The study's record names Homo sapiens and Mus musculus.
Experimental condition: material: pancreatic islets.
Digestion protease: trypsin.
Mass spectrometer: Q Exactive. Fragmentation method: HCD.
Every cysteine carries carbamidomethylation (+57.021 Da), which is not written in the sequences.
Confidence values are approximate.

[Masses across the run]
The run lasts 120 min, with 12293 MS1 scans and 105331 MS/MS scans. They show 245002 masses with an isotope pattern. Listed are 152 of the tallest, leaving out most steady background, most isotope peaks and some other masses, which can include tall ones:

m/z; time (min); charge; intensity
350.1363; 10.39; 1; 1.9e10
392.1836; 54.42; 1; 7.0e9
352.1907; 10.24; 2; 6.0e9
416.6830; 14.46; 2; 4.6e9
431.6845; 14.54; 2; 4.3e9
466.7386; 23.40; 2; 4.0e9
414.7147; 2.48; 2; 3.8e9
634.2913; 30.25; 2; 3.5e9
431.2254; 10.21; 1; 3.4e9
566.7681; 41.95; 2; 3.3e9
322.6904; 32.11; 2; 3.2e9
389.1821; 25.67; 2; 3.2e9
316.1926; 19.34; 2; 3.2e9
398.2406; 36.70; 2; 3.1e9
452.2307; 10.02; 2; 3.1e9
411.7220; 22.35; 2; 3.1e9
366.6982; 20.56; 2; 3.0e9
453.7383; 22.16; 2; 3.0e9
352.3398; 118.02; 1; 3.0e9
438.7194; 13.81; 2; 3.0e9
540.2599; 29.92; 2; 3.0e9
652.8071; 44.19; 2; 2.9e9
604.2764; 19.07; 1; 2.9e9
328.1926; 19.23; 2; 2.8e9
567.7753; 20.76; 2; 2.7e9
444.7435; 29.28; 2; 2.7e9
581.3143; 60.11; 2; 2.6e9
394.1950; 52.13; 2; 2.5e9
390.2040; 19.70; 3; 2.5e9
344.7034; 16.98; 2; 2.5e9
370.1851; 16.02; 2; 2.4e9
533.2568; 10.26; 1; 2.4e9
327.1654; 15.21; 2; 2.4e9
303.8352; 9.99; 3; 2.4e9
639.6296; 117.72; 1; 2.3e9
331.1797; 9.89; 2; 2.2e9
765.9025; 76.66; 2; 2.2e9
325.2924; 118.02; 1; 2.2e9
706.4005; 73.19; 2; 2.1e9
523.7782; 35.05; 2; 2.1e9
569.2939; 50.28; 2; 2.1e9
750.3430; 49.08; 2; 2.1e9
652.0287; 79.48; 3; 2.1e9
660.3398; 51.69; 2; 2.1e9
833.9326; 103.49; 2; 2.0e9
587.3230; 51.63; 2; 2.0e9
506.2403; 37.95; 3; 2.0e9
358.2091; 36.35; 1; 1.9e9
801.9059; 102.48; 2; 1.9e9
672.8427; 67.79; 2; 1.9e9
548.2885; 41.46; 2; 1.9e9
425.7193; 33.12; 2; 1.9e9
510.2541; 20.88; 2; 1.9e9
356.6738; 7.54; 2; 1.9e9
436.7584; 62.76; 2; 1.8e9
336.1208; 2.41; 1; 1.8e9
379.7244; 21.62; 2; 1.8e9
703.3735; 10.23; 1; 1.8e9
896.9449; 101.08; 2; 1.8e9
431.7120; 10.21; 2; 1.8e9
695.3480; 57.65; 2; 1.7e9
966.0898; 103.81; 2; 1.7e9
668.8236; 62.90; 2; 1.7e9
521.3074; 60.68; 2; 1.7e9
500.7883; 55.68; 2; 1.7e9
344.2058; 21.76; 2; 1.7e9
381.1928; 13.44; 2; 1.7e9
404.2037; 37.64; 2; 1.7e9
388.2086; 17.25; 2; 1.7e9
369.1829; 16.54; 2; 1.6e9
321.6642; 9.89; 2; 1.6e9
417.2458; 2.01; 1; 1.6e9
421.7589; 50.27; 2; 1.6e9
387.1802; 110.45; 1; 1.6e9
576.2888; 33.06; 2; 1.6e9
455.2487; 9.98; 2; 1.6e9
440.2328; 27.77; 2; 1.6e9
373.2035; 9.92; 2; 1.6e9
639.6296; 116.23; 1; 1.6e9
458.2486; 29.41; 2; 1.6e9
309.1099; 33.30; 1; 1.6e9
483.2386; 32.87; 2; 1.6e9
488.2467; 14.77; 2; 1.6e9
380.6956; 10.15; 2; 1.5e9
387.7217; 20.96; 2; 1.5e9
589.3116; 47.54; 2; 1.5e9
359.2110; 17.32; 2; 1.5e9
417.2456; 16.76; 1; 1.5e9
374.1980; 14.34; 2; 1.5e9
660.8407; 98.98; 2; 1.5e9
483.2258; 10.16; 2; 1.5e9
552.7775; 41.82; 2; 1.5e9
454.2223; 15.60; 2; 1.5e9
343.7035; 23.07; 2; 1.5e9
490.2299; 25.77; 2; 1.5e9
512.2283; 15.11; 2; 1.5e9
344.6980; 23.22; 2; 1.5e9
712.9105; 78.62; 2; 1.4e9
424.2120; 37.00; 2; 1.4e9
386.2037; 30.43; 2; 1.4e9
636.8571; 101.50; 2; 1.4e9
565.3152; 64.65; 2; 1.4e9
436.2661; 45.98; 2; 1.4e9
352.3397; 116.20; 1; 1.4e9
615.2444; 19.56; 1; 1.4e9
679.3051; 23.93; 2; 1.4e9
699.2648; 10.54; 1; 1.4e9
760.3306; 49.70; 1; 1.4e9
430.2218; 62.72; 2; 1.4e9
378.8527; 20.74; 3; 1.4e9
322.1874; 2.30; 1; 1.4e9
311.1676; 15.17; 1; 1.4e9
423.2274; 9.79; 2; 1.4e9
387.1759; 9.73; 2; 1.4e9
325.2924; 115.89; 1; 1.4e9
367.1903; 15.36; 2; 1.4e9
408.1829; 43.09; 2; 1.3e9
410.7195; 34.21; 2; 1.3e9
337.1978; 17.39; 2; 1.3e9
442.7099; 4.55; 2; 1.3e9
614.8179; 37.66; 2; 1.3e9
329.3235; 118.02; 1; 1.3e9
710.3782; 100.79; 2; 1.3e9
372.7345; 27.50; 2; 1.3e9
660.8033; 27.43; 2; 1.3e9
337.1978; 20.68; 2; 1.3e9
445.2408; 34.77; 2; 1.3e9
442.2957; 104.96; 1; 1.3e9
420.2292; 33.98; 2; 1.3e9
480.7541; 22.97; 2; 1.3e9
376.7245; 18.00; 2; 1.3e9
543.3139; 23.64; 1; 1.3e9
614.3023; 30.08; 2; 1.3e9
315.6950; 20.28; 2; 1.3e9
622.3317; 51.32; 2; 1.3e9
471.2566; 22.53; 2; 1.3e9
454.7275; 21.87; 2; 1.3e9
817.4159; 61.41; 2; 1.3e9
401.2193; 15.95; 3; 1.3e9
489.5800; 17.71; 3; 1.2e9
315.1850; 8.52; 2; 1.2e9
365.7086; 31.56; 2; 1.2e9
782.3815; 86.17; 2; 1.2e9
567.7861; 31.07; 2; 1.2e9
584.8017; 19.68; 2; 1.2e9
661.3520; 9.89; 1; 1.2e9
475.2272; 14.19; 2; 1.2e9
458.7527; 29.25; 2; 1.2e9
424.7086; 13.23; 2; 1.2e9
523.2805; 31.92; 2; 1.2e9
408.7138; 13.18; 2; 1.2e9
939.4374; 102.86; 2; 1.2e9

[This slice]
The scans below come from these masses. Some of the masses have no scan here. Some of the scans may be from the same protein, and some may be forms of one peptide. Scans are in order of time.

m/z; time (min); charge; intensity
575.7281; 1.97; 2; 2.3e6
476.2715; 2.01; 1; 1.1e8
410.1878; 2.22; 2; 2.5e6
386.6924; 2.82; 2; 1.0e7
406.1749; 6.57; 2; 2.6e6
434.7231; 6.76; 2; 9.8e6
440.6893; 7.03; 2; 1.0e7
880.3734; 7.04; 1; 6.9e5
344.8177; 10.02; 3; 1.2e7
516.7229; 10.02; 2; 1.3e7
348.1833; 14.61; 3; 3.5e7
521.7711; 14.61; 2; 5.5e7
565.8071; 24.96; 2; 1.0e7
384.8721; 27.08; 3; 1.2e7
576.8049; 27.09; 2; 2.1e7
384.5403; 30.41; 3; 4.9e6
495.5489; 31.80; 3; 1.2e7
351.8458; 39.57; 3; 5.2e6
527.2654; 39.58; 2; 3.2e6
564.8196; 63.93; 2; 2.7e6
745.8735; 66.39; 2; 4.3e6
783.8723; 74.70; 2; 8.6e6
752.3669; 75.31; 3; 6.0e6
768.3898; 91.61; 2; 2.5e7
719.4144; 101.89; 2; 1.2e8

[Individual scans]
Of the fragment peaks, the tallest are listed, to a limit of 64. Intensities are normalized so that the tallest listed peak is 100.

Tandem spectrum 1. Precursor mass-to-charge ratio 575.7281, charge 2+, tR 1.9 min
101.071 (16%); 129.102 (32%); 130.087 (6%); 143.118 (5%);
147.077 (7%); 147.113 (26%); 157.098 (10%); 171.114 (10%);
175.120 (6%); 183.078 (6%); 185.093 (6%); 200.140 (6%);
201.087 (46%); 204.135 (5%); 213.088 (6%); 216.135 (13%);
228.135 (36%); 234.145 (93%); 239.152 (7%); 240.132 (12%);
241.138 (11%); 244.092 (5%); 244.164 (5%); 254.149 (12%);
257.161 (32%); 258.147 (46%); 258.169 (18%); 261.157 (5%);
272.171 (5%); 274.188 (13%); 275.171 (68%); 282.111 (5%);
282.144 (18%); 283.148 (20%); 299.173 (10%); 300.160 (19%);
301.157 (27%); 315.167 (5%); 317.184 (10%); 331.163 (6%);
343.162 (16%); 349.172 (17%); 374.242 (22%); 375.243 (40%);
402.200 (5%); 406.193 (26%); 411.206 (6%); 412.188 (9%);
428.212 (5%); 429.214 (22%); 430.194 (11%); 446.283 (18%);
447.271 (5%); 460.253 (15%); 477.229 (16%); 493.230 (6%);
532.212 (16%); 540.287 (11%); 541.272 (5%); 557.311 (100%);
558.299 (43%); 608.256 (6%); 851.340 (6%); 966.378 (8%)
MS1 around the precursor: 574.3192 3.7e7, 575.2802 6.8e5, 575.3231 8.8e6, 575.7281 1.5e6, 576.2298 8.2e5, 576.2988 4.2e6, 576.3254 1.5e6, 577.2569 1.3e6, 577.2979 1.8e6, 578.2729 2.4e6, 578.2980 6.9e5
Ions assigned: {"147.11": "y1 +K", "234.15": "y2 +S", "349.17": "y3 +D", "406.19": "y4 +G", "493.23": "y5 +S", "608.26": "y6 +D", "851.34": "y8 +NE", "966.38": "y9 +D", "532.21": "y10 2+ +P", "185.09": "b2 +SP", "129.10": "y1-H2O", "130.09": "y1-NH3", "216.14": "y2-H2O", "331.16": "y3-H2O", "282.11": "b3-H2O", "157.10": "a2"}
Putative peptide: SPDNEDSGDSK - high
Protein: Golgi phosphoprotein 3-like (GOLPH3L, Q9H4A5)

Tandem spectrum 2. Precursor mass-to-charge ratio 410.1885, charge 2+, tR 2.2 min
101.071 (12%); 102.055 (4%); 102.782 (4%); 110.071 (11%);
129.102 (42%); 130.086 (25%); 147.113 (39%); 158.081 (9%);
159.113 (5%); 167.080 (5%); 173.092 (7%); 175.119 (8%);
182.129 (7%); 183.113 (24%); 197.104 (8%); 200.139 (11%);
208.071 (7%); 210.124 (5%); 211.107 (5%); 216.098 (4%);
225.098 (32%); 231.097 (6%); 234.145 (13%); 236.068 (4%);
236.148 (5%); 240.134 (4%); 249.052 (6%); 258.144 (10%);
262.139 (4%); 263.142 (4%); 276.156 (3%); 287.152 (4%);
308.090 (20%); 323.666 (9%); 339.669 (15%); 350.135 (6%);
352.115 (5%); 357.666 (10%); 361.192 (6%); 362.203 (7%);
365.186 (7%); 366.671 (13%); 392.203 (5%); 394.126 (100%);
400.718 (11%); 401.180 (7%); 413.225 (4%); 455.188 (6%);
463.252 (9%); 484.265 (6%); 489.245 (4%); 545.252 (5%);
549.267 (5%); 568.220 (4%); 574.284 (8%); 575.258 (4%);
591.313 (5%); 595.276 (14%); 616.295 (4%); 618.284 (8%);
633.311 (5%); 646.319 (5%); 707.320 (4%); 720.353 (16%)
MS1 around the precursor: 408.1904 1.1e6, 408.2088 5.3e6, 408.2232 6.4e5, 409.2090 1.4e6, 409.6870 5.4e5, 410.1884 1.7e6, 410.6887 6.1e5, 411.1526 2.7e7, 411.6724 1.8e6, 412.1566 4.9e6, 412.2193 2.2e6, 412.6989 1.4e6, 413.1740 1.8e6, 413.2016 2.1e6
Ions assigned: {"147.11": "y1 +K", "234.15": "y2 +S", "365.19": "y3 +M", "595.28": "y5 +TE", "366.67": "y6 2+ +H", "225.10": "b2 +SH", "455.19": "b4 +TE", "129.10": "y1-H2O", "130.09": "y1-NH3", "357.67": "y6-H2O 2+", "568.22": "b5-H2O", "197.10": "a2", "401.18": "p-H2O 2+", "102.06": "E immonium", "110.07": "H immonium"}
Putative peptide: SHTEMSK - high
Protein: Rho-associated protein kinase 1 (ROCK1, Q13464)

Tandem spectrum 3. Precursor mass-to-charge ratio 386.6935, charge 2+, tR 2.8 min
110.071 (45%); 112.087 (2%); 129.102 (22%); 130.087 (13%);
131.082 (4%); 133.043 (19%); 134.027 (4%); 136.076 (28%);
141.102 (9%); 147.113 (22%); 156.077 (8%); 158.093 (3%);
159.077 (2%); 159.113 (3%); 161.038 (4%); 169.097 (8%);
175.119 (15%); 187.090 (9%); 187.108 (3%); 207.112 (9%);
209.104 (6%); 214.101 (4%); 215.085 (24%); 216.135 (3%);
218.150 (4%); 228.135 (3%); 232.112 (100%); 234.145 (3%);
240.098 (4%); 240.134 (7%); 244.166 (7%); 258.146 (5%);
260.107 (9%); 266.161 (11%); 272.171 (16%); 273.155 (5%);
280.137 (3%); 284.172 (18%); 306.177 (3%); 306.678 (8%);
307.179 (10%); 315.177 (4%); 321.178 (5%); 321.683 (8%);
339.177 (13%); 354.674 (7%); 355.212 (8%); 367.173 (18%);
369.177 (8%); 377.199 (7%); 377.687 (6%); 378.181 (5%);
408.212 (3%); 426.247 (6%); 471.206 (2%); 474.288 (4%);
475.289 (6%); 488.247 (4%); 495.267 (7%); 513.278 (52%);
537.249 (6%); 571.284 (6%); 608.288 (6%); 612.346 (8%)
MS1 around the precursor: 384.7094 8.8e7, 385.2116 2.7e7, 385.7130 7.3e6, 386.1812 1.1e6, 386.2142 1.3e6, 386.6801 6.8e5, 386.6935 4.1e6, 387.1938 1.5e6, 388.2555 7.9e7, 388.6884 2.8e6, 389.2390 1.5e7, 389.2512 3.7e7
Ions assigned: {"147.11": "y1 +K", "284.17": "y2 +H", "355.21": "y3 +A", "426.25": "y4 +A", "513.28": "y5 +S", "612.35": "y6 +V", "306.68": "y6 2+", "260.11": "b2 +CV", "129.10": "y1-H2O", "130.09": "y1-NH3", "266.16": "y2-H2O", "495.27": "y5-H2O", "471.21": "b5-H2O", "133.04": "a1", "232.11": "a2", "377.69": "p-H2O 2+", "378.18": "p-NH3 2+", "131.08": "internal-SA-CO", "159.08": "internal-SA", "159.11": "internal-VS-CO", "169.10": "internal-VS-H2O", "187.11": "internal-VS", "209.10": "internal-AH", "240.13": "internal-VSA-H2O", "258.15": "internal-VSA", "367.17": "internal-SAAH", "110.07": "H immonium"}
Putative peptide: CVSAAHK - high
Protein: MICOS complex subunit MIC25 (CHCHD6, Q9BRQ6)

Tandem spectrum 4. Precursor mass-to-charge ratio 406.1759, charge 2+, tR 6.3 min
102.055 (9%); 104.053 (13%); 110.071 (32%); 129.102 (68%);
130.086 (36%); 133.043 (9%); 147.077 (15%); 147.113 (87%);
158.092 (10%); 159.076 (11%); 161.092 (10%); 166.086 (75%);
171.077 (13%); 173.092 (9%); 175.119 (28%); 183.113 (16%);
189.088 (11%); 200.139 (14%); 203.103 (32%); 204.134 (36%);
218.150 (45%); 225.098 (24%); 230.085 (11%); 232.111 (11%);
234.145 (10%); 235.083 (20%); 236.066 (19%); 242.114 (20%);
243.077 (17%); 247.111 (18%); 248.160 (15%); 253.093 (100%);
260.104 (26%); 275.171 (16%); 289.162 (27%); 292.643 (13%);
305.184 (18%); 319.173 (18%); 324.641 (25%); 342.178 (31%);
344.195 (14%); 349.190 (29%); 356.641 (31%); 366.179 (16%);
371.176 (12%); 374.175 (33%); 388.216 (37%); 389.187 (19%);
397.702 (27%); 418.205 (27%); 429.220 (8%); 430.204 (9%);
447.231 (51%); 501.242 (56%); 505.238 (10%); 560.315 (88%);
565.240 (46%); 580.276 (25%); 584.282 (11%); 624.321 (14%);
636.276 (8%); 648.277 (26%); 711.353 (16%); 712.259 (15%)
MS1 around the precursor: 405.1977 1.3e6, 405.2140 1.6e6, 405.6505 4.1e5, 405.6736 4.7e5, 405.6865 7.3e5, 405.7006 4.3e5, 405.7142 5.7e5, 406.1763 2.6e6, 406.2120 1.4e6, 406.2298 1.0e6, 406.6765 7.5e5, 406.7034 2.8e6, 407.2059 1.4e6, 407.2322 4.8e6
Ions assigned: {"175.12": "y1 +R", "289.16": "y3 +GG", "418.21": "y4 +E", "565.24": "y5 +M(+15.99)", "356.64": "y6 2+ +M(+15.99)", "247.11": "b2 +VM(+15.99)", "158.09": "y1-NH3", "501.24": "y5-CH4SO", "648.28": "y6-CH4SO", "324.64": "y6-CH4SO 2+", "183.11": "b2-CH4SO", "374.18": "p-CH4SO 2+", "102.06": "E immonium", "104.05": "M immonium"}
Putative peptide: VM(+15.99)M(+15.99)EGGR - fairly high
Protein: Polyadenylate-binding protein 1 (PABPC1, P11940) (or a close relative)

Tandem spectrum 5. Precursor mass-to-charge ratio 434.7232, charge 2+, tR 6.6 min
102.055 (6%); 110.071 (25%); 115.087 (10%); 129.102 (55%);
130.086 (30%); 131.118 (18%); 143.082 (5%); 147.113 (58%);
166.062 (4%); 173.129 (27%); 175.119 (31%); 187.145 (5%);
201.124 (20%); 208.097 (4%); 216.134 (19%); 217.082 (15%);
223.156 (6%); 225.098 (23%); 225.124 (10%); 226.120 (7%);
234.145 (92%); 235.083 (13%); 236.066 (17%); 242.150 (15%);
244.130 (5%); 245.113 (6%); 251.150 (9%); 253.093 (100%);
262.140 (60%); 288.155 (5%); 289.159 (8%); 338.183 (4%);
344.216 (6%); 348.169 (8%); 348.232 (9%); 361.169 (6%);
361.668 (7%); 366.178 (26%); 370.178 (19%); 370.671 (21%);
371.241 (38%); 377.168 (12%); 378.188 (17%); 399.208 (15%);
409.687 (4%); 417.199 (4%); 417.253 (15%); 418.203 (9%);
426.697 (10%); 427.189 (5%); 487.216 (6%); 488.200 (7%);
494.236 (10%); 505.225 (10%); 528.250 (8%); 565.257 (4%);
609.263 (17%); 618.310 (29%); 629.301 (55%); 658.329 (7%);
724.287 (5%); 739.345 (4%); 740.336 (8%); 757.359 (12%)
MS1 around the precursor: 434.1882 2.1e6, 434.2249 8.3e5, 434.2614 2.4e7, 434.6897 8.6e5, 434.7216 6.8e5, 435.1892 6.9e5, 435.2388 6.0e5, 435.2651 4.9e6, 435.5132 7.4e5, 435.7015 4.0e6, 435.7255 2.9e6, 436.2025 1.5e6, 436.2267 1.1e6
Ions assigned: {"175.12": "y1 +R", "289.16": "y2 +N", "740.34": "y6", "370.67": "y6 2+", "361.67": "y6-H2O 2+", "102.06": "E immonium", "110.07": "H immonium"}
Putative peptide: KENAHNR - medium
Protein: Melanoma inhibitory activity protein 2 (MIA2, Q96PC5) (or a close relative), if the peptide is right

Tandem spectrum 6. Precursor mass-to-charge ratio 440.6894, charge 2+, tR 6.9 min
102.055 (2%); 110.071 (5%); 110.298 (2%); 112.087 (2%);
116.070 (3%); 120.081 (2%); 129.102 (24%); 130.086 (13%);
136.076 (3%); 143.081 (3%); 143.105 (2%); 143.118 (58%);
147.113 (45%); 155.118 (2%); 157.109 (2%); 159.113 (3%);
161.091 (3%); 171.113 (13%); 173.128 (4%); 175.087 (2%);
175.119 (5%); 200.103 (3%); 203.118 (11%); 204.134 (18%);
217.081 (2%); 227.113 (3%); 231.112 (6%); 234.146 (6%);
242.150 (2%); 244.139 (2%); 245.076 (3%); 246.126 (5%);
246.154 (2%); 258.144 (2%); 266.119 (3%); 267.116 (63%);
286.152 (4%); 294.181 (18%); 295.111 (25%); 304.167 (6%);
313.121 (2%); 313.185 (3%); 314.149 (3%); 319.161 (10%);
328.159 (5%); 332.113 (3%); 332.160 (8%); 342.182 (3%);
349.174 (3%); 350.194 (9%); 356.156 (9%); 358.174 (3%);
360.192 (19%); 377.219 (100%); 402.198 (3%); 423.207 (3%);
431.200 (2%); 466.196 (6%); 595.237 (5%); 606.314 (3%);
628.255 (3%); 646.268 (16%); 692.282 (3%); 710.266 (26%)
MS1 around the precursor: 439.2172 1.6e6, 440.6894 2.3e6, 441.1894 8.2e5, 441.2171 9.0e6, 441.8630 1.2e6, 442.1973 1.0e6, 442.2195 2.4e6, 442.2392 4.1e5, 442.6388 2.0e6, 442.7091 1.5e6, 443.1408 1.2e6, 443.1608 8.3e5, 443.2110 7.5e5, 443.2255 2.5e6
Ions assigned: {"147.11": "y1 +K", "204.13": "y2 +G", "319.16": "y3 +N(+0.98)", "466.20": "y4 +M(+15.99)", "595.24": "y5 +E", "710.27": "y6 +D", "171.11": "b2 +AV", "129.10": "y1-H2O", "130.09": "y1-NH3", "402.20": "y4-CH4SO", "646.27": "y6-CH4SO", "143.12": "a2", "258.14": "a3", "102.06": "E immonium"}
Putative peptide: AVDEM(+15.99)N(+0.98)GK - high
Protein: Polyadenylate-binding protein 1 (PABPC1, P11940) (or a close relative)

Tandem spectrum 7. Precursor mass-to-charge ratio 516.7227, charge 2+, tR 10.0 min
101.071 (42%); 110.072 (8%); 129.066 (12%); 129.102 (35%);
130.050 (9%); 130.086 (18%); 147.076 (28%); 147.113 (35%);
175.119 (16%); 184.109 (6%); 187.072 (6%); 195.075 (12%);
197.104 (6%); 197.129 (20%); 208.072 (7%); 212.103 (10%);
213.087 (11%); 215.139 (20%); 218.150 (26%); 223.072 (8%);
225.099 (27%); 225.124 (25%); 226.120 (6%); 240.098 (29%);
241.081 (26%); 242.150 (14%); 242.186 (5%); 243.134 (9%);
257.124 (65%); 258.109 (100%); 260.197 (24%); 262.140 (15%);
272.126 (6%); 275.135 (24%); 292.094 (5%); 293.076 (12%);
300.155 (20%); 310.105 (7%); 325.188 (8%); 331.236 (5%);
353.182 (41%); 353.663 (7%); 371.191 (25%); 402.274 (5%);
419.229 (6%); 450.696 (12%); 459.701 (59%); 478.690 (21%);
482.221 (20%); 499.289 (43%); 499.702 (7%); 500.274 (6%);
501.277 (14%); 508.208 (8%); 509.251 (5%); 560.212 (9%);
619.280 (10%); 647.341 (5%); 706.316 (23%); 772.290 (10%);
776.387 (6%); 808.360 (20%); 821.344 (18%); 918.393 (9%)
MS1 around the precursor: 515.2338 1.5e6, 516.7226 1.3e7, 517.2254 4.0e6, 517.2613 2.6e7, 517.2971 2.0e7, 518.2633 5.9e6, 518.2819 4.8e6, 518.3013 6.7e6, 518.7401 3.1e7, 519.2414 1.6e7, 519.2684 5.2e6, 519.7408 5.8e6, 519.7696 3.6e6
Ions assigned: {"147.11": "y1 +K", "262.14": "y2 +D", "482.22": "y4 +GY", "619.28": "y5 +H", "706.32": "y6 +S", "353.66": "y6 2+", "821.34": "y7 +D", "918.39": "y8 +P", "459.70": "y8 2+", "212.10": "b2 +NP", "129.10": "y1-H2O", "130.09": "y1-NH3", "450.70": "y8-H2O 2+", "195.08": "b2-NH3", "310.11": "b3-NH3", "184.11": "a2", "508.21": "p-NH3 2+", "110.07": "H immonium"}
Putative peptide: NPDSHGYDK - high
Protein: NADH dehydrogenase [ubiquinone] 1 beta subcomplex subunit 11, mitochondrial (NDUFB11, Q9NX14)

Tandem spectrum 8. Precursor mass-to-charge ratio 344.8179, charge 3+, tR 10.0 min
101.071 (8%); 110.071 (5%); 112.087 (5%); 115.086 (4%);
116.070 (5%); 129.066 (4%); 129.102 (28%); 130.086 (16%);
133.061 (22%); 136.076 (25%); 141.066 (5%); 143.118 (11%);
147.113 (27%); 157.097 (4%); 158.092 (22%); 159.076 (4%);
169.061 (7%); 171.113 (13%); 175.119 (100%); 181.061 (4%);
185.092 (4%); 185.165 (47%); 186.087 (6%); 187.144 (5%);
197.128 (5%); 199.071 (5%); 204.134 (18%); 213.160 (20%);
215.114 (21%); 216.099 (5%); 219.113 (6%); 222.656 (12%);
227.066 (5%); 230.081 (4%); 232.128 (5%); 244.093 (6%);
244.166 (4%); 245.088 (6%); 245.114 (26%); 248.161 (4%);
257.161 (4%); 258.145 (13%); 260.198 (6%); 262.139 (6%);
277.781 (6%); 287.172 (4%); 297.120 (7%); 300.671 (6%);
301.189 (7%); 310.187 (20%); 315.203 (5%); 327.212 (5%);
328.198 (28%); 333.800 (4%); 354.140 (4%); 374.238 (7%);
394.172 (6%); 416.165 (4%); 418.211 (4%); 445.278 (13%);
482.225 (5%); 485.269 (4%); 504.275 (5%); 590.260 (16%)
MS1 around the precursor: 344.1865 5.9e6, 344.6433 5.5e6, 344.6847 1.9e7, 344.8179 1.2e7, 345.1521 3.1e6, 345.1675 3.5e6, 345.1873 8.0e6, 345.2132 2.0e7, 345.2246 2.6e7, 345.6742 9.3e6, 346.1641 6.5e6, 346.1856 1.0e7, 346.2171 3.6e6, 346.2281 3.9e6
The same neutral mass as scan 7, in a different charge state and at about the same time. The peaks in common include scan 7's y1, y2 and y4.
Ions assigned: {"147.11": "y1 +K", "262.14": "y2 +D", "482.23": "y4 +GY", "129.10": "y1-H2O", "130.09": "y1-NH3", "245.11": "y2-NH3", "110.07": "H immonium", "136.08": "Y immonium"}
Putative peptide: NPDSHGYDK - fairly high
Protein: NADH dehydrogenase [ubiquinone] 1 beta subcomplex subunit 11, mitochondrial (NDUFB11, Q9NX14)

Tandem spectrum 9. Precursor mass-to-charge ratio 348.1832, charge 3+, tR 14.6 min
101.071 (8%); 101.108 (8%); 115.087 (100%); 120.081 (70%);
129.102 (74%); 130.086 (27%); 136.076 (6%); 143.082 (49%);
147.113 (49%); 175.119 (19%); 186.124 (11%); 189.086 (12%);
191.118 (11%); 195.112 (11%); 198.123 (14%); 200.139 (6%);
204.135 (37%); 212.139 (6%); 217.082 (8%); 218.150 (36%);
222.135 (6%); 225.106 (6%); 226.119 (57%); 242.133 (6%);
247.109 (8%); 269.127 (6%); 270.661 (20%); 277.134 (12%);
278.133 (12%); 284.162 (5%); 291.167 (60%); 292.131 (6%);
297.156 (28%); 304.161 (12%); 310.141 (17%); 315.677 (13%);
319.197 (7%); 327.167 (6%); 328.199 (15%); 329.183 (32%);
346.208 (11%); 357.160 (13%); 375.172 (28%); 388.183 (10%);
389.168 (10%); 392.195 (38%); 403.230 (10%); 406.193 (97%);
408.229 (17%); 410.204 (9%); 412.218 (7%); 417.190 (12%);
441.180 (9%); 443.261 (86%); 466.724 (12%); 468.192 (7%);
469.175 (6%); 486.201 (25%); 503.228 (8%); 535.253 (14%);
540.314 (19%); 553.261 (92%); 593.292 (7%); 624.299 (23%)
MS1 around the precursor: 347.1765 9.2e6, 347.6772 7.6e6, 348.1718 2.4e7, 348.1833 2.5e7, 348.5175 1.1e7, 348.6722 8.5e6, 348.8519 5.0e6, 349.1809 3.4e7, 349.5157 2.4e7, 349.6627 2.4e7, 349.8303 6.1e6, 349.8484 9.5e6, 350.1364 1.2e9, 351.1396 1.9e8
Ions assigned: {"147.11": "y1 +K", "218.15": "y2 +A", "346.21": "y3 +Q", "443.26": "y4 +P", "222.14": "y4 2+", "540.31": "y5 +P", "270.66": "y5 2+", "375.17": "b3 +KMD", "503.23": "b4 +Q", "129.10": "y1-H2O", "130.09": "y1-NH3", "200.14": "y2-H2O", "328.20": "y3-H2O", "329.18": "y3-NH3", "242.13": "b2-H2O", "357.16": "b3-H2O", "486.20": "b4-NH3", "292.13": "b5-NH3 2+", "101.11": "a1", "297.16": "internal-PQA", "101.07": "Q immonium"}
Putative peptide: KMDQPPQAK - high
Protein: Heat shock 70 kDa protein 4 (HSPA4, P34932)

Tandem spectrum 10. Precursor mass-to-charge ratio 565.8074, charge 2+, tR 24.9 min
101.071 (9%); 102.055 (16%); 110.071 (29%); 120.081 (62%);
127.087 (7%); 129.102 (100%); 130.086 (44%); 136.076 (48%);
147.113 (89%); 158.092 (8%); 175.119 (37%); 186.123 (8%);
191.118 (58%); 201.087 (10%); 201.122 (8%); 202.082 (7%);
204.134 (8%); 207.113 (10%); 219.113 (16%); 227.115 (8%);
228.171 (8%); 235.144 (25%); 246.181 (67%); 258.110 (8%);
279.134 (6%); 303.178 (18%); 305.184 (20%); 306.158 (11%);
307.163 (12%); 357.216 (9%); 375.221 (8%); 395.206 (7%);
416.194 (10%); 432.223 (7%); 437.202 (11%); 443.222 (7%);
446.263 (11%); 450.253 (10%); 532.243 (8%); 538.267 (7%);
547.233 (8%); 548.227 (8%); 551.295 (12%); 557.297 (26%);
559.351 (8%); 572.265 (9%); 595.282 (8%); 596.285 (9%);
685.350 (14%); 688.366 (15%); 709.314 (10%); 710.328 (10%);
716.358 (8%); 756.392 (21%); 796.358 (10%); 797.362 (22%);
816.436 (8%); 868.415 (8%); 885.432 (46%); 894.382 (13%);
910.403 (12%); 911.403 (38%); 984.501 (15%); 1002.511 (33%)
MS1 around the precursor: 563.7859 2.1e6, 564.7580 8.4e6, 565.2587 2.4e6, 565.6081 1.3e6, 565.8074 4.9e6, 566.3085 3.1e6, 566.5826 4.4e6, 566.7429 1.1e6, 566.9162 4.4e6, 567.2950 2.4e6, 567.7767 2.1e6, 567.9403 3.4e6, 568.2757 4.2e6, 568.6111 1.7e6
Ions assigned: {"147.11": "y1 +K", "246.18": "y2 +V", "375.22": "y3 +E", "446.26": "y4 +A", "559.35": "y5 +L", "816.44": "y7 +QE", "1002.51": "y9 +GE", "186.12": "b2 +KG", "443.22": "b4 +EQ", "572.27": "b5 +E", "685.35": "b6 +L", "756.39": "b7 +A", "885.43": "b8 +E", "984.50": "b9 +V", "129.10": "y1-H2O", "130.09": "y1-NH3", "228.17": "y2-H2O", "357.22": "y3-H2O", "868.42": "b8-NH3", "557.30": "p-NH3 2+", "101.07": "Q immonium", "102.06": "E immonium"}
Putative peptide: KGEQELAEVK - high
Protein: Neutral amino acid transporter A (SLC1A4, P43007)

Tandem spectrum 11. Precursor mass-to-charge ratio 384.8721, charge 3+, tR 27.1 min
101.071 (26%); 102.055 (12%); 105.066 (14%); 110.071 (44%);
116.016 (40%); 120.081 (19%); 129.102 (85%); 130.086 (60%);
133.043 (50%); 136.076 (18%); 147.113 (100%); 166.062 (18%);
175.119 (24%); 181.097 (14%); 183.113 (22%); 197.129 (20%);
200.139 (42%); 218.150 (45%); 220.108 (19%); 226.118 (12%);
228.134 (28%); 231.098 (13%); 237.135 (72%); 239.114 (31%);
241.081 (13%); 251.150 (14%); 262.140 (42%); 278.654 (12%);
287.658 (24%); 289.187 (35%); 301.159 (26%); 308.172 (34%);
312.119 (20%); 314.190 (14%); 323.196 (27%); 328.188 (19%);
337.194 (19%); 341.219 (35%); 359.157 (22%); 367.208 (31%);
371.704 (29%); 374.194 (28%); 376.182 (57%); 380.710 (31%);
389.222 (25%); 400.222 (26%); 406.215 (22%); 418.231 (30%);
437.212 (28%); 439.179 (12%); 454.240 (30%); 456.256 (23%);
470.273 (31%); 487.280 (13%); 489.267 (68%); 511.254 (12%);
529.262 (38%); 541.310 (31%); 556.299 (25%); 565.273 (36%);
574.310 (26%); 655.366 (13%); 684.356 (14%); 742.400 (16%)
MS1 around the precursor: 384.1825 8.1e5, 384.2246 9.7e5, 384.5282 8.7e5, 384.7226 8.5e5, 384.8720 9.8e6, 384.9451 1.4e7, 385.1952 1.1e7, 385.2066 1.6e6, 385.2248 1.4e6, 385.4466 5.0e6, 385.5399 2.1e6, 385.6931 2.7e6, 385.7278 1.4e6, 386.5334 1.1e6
Ions assigned: {"147.11": "y1 +K", "262.14": "y2 +D", "376.18": "y3 +N", "489.27": "y4 +L", "237.14": "b2 +VH", "308.17": "b3 +A", "437.21": "b4 +E", "565.27": "b5 +Q", "129.10": "y1-H2O", "130.09": "y1-NH3", "359.16": "y3-NH3", "341.22": "internal-QVL", "101.07": "Q immonium", "102.06": "E immonium", "110.07": "H immonium"}
Putative peptide: VHAEQVLNDK - high
Protein: Melanoma inhibitory activity protein 2 (MIA2, Q96PC5) (or a close relative)

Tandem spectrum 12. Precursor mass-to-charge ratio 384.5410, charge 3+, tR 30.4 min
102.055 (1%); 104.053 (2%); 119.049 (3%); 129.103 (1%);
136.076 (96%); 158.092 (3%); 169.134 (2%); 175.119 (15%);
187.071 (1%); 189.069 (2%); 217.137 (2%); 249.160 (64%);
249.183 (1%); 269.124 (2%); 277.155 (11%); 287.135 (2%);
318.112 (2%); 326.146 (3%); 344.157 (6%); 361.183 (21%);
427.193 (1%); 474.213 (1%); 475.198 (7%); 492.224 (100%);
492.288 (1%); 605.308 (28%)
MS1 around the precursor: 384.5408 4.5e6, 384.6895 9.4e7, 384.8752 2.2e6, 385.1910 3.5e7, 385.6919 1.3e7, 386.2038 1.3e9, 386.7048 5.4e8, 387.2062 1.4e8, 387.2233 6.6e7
Ions assigned: -
Putative peptide: not identified

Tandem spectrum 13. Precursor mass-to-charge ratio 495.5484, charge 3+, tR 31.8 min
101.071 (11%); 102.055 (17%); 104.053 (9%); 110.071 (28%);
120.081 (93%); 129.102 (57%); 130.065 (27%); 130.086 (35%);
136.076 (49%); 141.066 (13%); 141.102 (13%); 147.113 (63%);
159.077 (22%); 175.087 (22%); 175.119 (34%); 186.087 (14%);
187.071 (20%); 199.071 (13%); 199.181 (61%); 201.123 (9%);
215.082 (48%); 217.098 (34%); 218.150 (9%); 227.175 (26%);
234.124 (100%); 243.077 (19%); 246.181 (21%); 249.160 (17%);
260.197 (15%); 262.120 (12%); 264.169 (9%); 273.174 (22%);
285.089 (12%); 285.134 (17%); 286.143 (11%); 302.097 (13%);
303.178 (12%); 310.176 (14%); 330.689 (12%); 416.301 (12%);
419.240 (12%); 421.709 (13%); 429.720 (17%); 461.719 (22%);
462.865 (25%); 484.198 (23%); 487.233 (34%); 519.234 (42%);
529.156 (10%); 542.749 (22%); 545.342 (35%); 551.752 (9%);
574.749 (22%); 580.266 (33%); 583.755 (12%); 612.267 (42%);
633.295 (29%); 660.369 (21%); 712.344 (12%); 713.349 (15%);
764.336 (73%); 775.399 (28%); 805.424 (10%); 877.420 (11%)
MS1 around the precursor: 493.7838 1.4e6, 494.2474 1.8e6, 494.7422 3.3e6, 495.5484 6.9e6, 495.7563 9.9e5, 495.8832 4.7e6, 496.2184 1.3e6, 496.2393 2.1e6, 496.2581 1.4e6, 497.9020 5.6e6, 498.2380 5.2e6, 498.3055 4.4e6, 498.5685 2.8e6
Ions assigned: {"147.11": "y1 +K", "260.20": "y2 +L", "416.30": "y3 +R", "545.34": "y4 +E", "273.17": "y4 2+", "660.37": "y5 +D", "330.69": "y5 2+", "775.40": "y6 +D", "461.72": "y7 2+ +M(+15.99)", "519.23": "y8 2+ +D", "583.76": "y9 2+ +E", "612.27": "y10 2+ +G", "262.12": "b2 +NF", "129.10": "y1-H2O", "130.09": "y1-NH3", "264.17": "y4-H2O 2+", "429.72": "y7-CH4SO 2+", "487.23": "y8-CH4SO 2+", "551.75": "y9-CH4SO 2+", "574.75": "y9-H2O 2+", "580.27": "y10-CH4SO 2+", "234.12": "a2", "302.10": "internal-GED", "102.06": "E immonium", "104.05": "M immonium", "120.08": "F immonium"}
Putative peptide: NFGEDM(+15.99)DDERLK - high
Protein: Polyadenylate-binding protein 1 (PABPC1, P11940) (or a close relative)

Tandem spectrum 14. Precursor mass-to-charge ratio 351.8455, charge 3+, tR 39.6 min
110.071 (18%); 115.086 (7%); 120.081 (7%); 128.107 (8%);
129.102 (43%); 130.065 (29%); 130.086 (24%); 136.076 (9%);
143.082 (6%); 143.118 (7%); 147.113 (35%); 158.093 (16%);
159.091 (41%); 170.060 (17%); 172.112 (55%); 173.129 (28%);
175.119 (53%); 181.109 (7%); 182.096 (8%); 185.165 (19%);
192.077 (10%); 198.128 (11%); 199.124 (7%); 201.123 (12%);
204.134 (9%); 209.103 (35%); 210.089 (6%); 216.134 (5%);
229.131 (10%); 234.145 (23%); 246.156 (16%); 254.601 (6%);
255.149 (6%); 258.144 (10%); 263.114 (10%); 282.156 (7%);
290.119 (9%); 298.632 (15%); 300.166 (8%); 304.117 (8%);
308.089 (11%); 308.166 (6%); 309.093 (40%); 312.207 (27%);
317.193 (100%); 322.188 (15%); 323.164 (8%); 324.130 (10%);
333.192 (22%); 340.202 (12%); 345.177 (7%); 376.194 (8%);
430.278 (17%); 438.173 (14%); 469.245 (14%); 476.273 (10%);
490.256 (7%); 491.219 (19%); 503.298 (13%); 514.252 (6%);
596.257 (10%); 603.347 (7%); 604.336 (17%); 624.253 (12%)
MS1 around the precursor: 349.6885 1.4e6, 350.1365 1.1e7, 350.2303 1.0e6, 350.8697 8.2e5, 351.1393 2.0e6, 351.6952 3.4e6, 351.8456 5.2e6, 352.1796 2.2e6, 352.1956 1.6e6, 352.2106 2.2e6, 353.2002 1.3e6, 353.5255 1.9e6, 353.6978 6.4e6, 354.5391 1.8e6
Ions assigned: {"175.12": "y1 +R", "246.16": "y2 +A", "317.19": "y3 +A", "430.28": "y4 +L", "209.10": "b2 +AH", "324.13": "b3 +D", "438.17": "b4 +N", "624.25": "b5 +W", "158.09": "y1-NH3", "229.13": "y2-NH3", "300.17": "y3-NH3", "304.12": "b5-NH3 2+", "181.11": "a2", "596.26": "a5", "110.07": "H immonium", "159.09": "W immonium"}
Putative peptide: AHDNWLAAR - high
Protein: Melanoma inhibitory activity protein 2 (MIA2, Q96PC5)

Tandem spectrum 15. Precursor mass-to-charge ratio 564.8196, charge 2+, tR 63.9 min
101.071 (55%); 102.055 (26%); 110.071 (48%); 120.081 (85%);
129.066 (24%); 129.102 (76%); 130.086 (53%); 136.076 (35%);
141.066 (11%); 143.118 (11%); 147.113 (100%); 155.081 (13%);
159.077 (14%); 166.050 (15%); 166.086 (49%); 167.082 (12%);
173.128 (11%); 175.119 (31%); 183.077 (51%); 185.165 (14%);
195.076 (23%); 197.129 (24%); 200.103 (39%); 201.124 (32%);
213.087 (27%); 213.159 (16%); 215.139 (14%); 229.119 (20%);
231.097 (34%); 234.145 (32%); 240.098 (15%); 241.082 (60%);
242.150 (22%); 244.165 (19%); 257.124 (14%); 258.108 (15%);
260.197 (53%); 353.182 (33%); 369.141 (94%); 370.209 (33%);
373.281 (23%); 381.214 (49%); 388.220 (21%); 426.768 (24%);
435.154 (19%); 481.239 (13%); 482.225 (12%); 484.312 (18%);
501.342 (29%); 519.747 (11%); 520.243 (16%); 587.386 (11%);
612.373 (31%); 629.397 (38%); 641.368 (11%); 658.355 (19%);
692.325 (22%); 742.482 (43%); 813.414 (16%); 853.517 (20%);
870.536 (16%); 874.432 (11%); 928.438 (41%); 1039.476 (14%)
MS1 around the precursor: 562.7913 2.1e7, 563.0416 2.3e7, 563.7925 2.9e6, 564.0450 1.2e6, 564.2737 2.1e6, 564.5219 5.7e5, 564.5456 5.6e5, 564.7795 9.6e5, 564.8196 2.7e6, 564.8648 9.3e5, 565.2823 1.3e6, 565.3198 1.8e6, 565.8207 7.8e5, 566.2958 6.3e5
Ions assigned: {"147.11": "y1 +K", "260.20": "y2 +L", "373.28": "y3 +I", "501.34": "y4 +Q", "629.40": "y5 +Q", "742.48": "y6 +L", "870.54": "y7 +Q", "129.10": "y1-H2O", "130.09": "y1-NH3", "484.31": "y4-NH3", "612.37": "y5-NH3", "853.52": "y7-NH3", "241.08": "b2-H2O", "369.14": "b3-H2O", "482.23": "b4-H2O", "102.06": "a1", "231.10": "a2", "370.21": "internal-QLQ", "101.07": "Q immonium"}
Putative peptide: EEQLQQILK - high
Protein: CDK-activating kinase assembly factor MAT1 (MNAT1, P51948)
Probably mixed in: AQDGDFIFSK (2+, m/z 564.27): b2 200.10, y2 234.15, y3 381.21, y5 641.37, y7 813.41, y8 928.44

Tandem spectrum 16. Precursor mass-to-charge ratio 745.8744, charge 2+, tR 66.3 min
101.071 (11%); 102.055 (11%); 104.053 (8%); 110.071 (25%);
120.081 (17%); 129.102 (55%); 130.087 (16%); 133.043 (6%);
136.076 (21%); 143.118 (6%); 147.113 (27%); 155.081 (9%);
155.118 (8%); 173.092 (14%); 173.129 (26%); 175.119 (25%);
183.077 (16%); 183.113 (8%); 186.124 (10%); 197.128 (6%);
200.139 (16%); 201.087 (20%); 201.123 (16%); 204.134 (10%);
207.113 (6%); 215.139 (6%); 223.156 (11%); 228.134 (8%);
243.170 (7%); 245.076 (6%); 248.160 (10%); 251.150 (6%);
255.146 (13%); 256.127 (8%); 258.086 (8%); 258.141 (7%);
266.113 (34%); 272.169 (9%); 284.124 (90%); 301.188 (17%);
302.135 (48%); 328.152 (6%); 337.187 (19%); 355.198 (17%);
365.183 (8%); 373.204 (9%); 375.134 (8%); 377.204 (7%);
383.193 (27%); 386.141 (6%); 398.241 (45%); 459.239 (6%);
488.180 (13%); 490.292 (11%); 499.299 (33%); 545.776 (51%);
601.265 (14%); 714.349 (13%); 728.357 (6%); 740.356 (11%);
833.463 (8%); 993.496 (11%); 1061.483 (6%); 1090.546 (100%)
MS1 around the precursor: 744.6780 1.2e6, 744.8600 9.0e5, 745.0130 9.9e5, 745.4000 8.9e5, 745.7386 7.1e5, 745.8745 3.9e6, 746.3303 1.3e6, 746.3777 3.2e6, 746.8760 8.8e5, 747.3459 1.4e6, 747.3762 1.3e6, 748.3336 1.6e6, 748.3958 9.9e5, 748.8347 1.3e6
Ions assigned: {"147.11": "y1 +K", "377.20": "y3 +TE", "490.29": "y4 +L", "833.46": "y7 +TEI", "993.50": "y8 +C", "1090.55": "y9 +P", "545.78": "y9 2+", "201.09": "b2 +EA", "302.14": "b3 +T", "129.10": "y1-H2O", "130.09": "y1-NH3", "183.08": "b2-H2O", "284.12": "b3-H2O", "383.19": "b4-H2O", "102.06": "a1", "173.09": "a2", "173.13": "internal-TV-CO", "183.11": "internal-TV-H2O", "197.13": "internal-VP", "201.12": "internal-TV", "215.14": "internal-LT", "488.18": "internal-PCTE", "601.27": "internal-PCTEI", "714.35": "internal-PCTEIL", "133.04": "C(cam) immonium"}
Putative peptide: EATVPCTEILTEK - high
Protein: Melanoma inhibitory activity protein 2 (MIA2, Q96PC5)

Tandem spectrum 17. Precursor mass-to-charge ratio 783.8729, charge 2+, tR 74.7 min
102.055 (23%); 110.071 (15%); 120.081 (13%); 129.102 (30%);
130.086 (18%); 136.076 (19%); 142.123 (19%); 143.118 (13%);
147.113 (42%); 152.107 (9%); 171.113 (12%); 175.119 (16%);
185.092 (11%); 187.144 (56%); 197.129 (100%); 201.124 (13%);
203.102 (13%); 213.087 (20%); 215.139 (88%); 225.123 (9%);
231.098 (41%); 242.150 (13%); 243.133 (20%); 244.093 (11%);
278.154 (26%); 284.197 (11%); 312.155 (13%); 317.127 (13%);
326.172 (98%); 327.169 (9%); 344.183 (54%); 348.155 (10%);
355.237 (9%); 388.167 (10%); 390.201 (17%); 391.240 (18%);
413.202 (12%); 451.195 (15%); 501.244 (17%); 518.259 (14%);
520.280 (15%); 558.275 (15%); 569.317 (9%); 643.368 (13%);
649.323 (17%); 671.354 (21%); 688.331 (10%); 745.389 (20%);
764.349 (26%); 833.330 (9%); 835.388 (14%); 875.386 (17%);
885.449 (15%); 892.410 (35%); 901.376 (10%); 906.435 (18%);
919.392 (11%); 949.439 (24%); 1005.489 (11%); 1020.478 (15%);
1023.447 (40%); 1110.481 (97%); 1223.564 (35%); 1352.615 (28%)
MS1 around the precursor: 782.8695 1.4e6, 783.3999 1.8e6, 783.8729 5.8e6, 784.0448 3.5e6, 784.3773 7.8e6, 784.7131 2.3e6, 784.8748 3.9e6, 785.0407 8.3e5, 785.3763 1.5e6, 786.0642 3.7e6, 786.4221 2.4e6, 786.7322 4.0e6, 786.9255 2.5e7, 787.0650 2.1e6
Ions assigned: {"147.11": "y1 +K", "278.15": "y2 +M", "391.24": "y3 +L", "520.28": "y4 +E", "649.32": "y5 +E", "764.35": "y6 +D", "892.41": "y7 +Q", "1023.45": "y8 +M", "1110.48": "y9 +S", "1223.56": "y10 +L", "1352.62": "y11 +E", "215.14": "b2 +LT", "344.18": "b3 +E", "129.10": "y1-H2O", "130.09": "y1-NH3", "875.39": "y7-NH3", "197.13": "b2-H2O", "326.17": "b3-H2O", "187.14": "a2", "201.12": "internal-LS", "203.10": "internal-TE-CO", "213.09": "internal-TE-H2O", "225.12": "internal-EL-H2O", "231.10": "internal-TE", "243.13": "internal-EL", "244.09": "internal-QD", "102.06": "E immonium"}
Putative peptide: LTELSMQDEELMK - high
Protein: Mitochondrial import inner membrane translocase subunit Tim10 (TIMM10, P62072)

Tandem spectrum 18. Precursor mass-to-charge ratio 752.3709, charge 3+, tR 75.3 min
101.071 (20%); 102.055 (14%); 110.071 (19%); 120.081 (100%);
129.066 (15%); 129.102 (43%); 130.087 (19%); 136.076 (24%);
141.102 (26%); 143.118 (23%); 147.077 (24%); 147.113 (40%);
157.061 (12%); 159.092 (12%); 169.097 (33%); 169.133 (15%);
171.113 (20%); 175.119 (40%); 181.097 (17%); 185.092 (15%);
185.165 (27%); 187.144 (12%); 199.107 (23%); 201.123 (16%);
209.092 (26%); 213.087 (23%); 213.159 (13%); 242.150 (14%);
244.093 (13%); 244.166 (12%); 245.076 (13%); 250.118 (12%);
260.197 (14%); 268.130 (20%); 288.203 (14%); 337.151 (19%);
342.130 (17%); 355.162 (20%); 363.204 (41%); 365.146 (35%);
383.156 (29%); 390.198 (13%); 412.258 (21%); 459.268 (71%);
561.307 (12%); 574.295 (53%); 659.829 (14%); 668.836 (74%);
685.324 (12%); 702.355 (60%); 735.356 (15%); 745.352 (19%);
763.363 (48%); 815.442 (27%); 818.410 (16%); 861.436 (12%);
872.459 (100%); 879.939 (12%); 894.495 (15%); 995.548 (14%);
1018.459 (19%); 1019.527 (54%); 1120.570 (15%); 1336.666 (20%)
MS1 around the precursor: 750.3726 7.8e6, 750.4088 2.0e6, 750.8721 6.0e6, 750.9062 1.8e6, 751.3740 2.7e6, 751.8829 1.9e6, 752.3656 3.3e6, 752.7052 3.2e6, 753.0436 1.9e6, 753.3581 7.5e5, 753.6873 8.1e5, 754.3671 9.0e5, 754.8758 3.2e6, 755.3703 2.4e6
Ions assigned: {"175.12": "y1 +R", "288.20": "y2 +L", "459.27": "y4 +GN", "574.30": "y5 +D", "702.36": "y6 +Q", "815.44": "y7 +L", "872.46": "y8 +G", "1019.53": "y9 +F", "1120.57": "y10 +T", "763.36": "b8", "685.32": "y6-NH3", "209.09": "b2-H2O", "383.16": "b4-H2O", "745.35": "b8-H2O", "102.06": "a1", "199.11": "a2", "141.10": "internal-PA-CO", "143.12": "internal-GL-CO", "169.10": "internal-PA", "171.11": "internal-GL", "185.09": "internal-PS", "242.15": "internal-LQ", "244.09": "internal-QD", "363.20": "internal-PPPA", "561.31": "internal-PPPAPT", "101.07": "Q immonium", "120.08": "F immonium"}
Putative peptide: EPSSPPPAPTSSTFGLQDGNLR - fairly high
Protein: MICOS complex subunit MIC25 (CHCHD6, Q9BRQ6)

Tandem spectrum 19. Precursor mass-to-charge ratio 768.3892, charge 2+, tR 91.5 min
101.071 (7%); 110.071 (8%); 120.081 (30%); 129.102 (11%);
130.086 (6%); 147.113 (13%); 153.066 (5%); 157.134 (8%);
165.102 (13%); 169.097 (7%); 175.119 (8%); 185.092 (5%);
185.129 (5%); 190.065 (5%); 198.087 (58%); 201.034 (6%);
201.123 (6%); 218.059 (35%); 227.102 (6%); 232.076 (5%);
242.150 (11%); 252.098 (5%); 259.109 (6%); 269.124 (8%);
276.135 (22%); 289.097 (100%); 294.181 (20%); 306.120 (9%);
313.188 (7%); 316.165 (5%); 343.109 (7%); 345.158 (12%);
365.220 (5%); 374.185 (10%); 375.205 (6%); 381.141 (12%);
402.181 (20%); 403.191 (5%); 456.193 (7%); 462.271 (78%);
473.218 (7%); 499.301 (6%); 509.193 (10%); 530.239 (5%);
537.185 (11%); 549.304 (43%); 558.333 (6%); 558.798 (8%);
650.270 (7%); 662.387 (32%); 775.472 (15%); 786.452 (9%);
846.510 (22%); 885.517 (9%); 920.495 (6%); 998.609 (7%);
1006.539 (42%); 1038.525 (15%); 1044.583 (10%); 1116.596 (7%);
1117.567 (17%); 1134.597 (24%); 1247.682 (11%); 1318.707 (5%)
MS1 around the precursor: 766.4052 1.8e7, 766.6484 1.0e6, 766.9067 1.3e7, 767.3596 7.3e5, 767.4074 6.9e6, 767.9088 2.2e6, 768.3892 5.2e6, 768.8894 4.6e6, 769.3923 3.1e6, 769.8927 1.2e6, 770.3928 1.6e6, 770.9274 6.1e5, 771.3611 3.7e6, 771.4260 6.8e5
Ions assigned: {"147.11": "y1 +K", "294.18": "y2 +F", "365.22": "y3 +A", "462.27": "y4 +P", "549.30": "y5 +S", "662.39": "y6 +L", "775.47": "y7 +I", "846.51": "y8 +A", "1006.54": "y9 +C", "1134.60": "y10 +Q", "1247.68": "y11 +L", "1318.71": "y12 +A", "218.06": "b2 +GC", "289.10": "b3 +A", "402.18": "b4 +L", "530.24": "b5 +Q", "129.10": "y1-H2O", "130.09": "y1-NH3", "1116.60": "y10-H2O", "1117.57": "y10-NH3", "558.80": "y10-H2O 2+", "190.07": "a2", "374.19": "a4", "157.13": "internal-AL-CO", "169.10": "internal-PA", "185.09": "internal-SP", "185.13": "internal-AL", "201.12": "internal-LS", "232.08": "internal-CA", "242.15": "internal-LQ", "313.19": "internal-ALQ", "316.17": "internal-PAF", "345.16": "internal-CAL", "473.22": "internal-CALQ", "101.07": "Q immonium", "120.08": "F immonium"}
Putative peptide: GCALQCAILSPAFK - high
Protein: Heat shock 70 kDa protein 4 (HSPA4, P34932) (or a close relative)

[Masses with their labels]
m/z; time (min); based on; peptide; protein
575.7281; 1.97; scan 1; SPDNEDSGDSK; GOLPH3L
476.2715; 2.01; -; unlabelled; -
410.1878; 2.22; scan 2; SHTEMSK; ROCK1
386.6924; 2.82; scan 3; CVSAAHK; CHCHD6
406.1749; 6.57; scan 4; VM(+15.99)M(+15.99)EGGR; PABPC1 (or a close relative)
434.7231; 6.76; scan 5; KENAHNR (uncertain); MIA2 (or a close relative), if the peptide is right
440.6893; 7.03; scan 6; AVDEM(+15.99)N(+0.98)GK; PABPC1 (or a close relative)
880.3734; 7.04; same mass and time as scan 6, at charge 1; AVDEM(+15.99)N(+0.98)GK; PABPC1 (or a close relative)
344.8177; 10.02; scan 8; NPDSHGYDK; NDUFB11
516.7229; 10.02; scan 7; NPDSHGYDK; NDUFB11
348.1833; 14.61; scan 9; KMDQPPQAK; HSPA4
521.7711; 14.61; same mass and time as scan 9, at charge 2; KMDQPPQAK; HSPA4
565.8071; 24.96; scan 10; KGEQELAEVK; SLC1A4
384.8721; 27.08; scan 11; VHAEQVLNDK; MIA2 (or a close relative)
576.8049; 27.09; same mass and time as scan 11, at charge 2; VHAEQVLNDK; MIA2 (or a close relative)
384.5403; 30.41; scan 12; unlabelled; -
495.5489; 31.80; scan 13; NFGEDM(+15.99)DDERLK; PABPC1 (or a close relative)
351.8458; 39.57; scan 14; AHDNWLAAR; MIA2
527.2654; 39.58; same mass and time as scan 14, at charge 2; AHDNWLAAR; MIA2
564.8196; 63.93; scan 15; EEQLQQILK; MNAT1
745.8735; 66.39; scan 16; EATVPCTEILTEK; MIA2
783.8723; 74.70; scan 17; LTELSMQDEELMK; TIMM10
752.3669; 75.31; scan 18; EPSSPPPAPTSSTFGLQDGNLR; CHCHD6
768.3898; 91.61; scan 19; GCALQCAILSPAFK; HSPA4 (or a close relative)
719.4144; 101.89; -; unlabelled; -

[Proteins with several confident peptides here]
- Scans 3 and 18: 2 peptides of MICOS complex subunit MIC25 (CHCHD6, Q9BRQ6). These scans cover residues 40-61 and 228-234 of its 235 residues.
- Scans 4, 6 and 13: 3 peptides of Polyadenylate-binding protein 1 (PABPC1, P11940). These scans cover residues 197-208, 247-254 and 325-331 of its 636 residues. Each could also come from a close relative.
- Scans 9 and 19: 2 peptides of Heat shock 70 kDa protein 4 (HSPA4, P34932). These scans cover residues 375-388 and 560-568 of its 840 residues. 1 of the peptides could also come from a close relative.
- Scans 11, 14 and 16: 3 peptides of Melanoma inhibitory activity protein 2 (MIA2, Q96PC5). These scans cover residues 350-362, 859-868 and 1068-1076 of its 1412 residues. 1 of the peptides could also come from a close relative. Scan 5 may belong here too.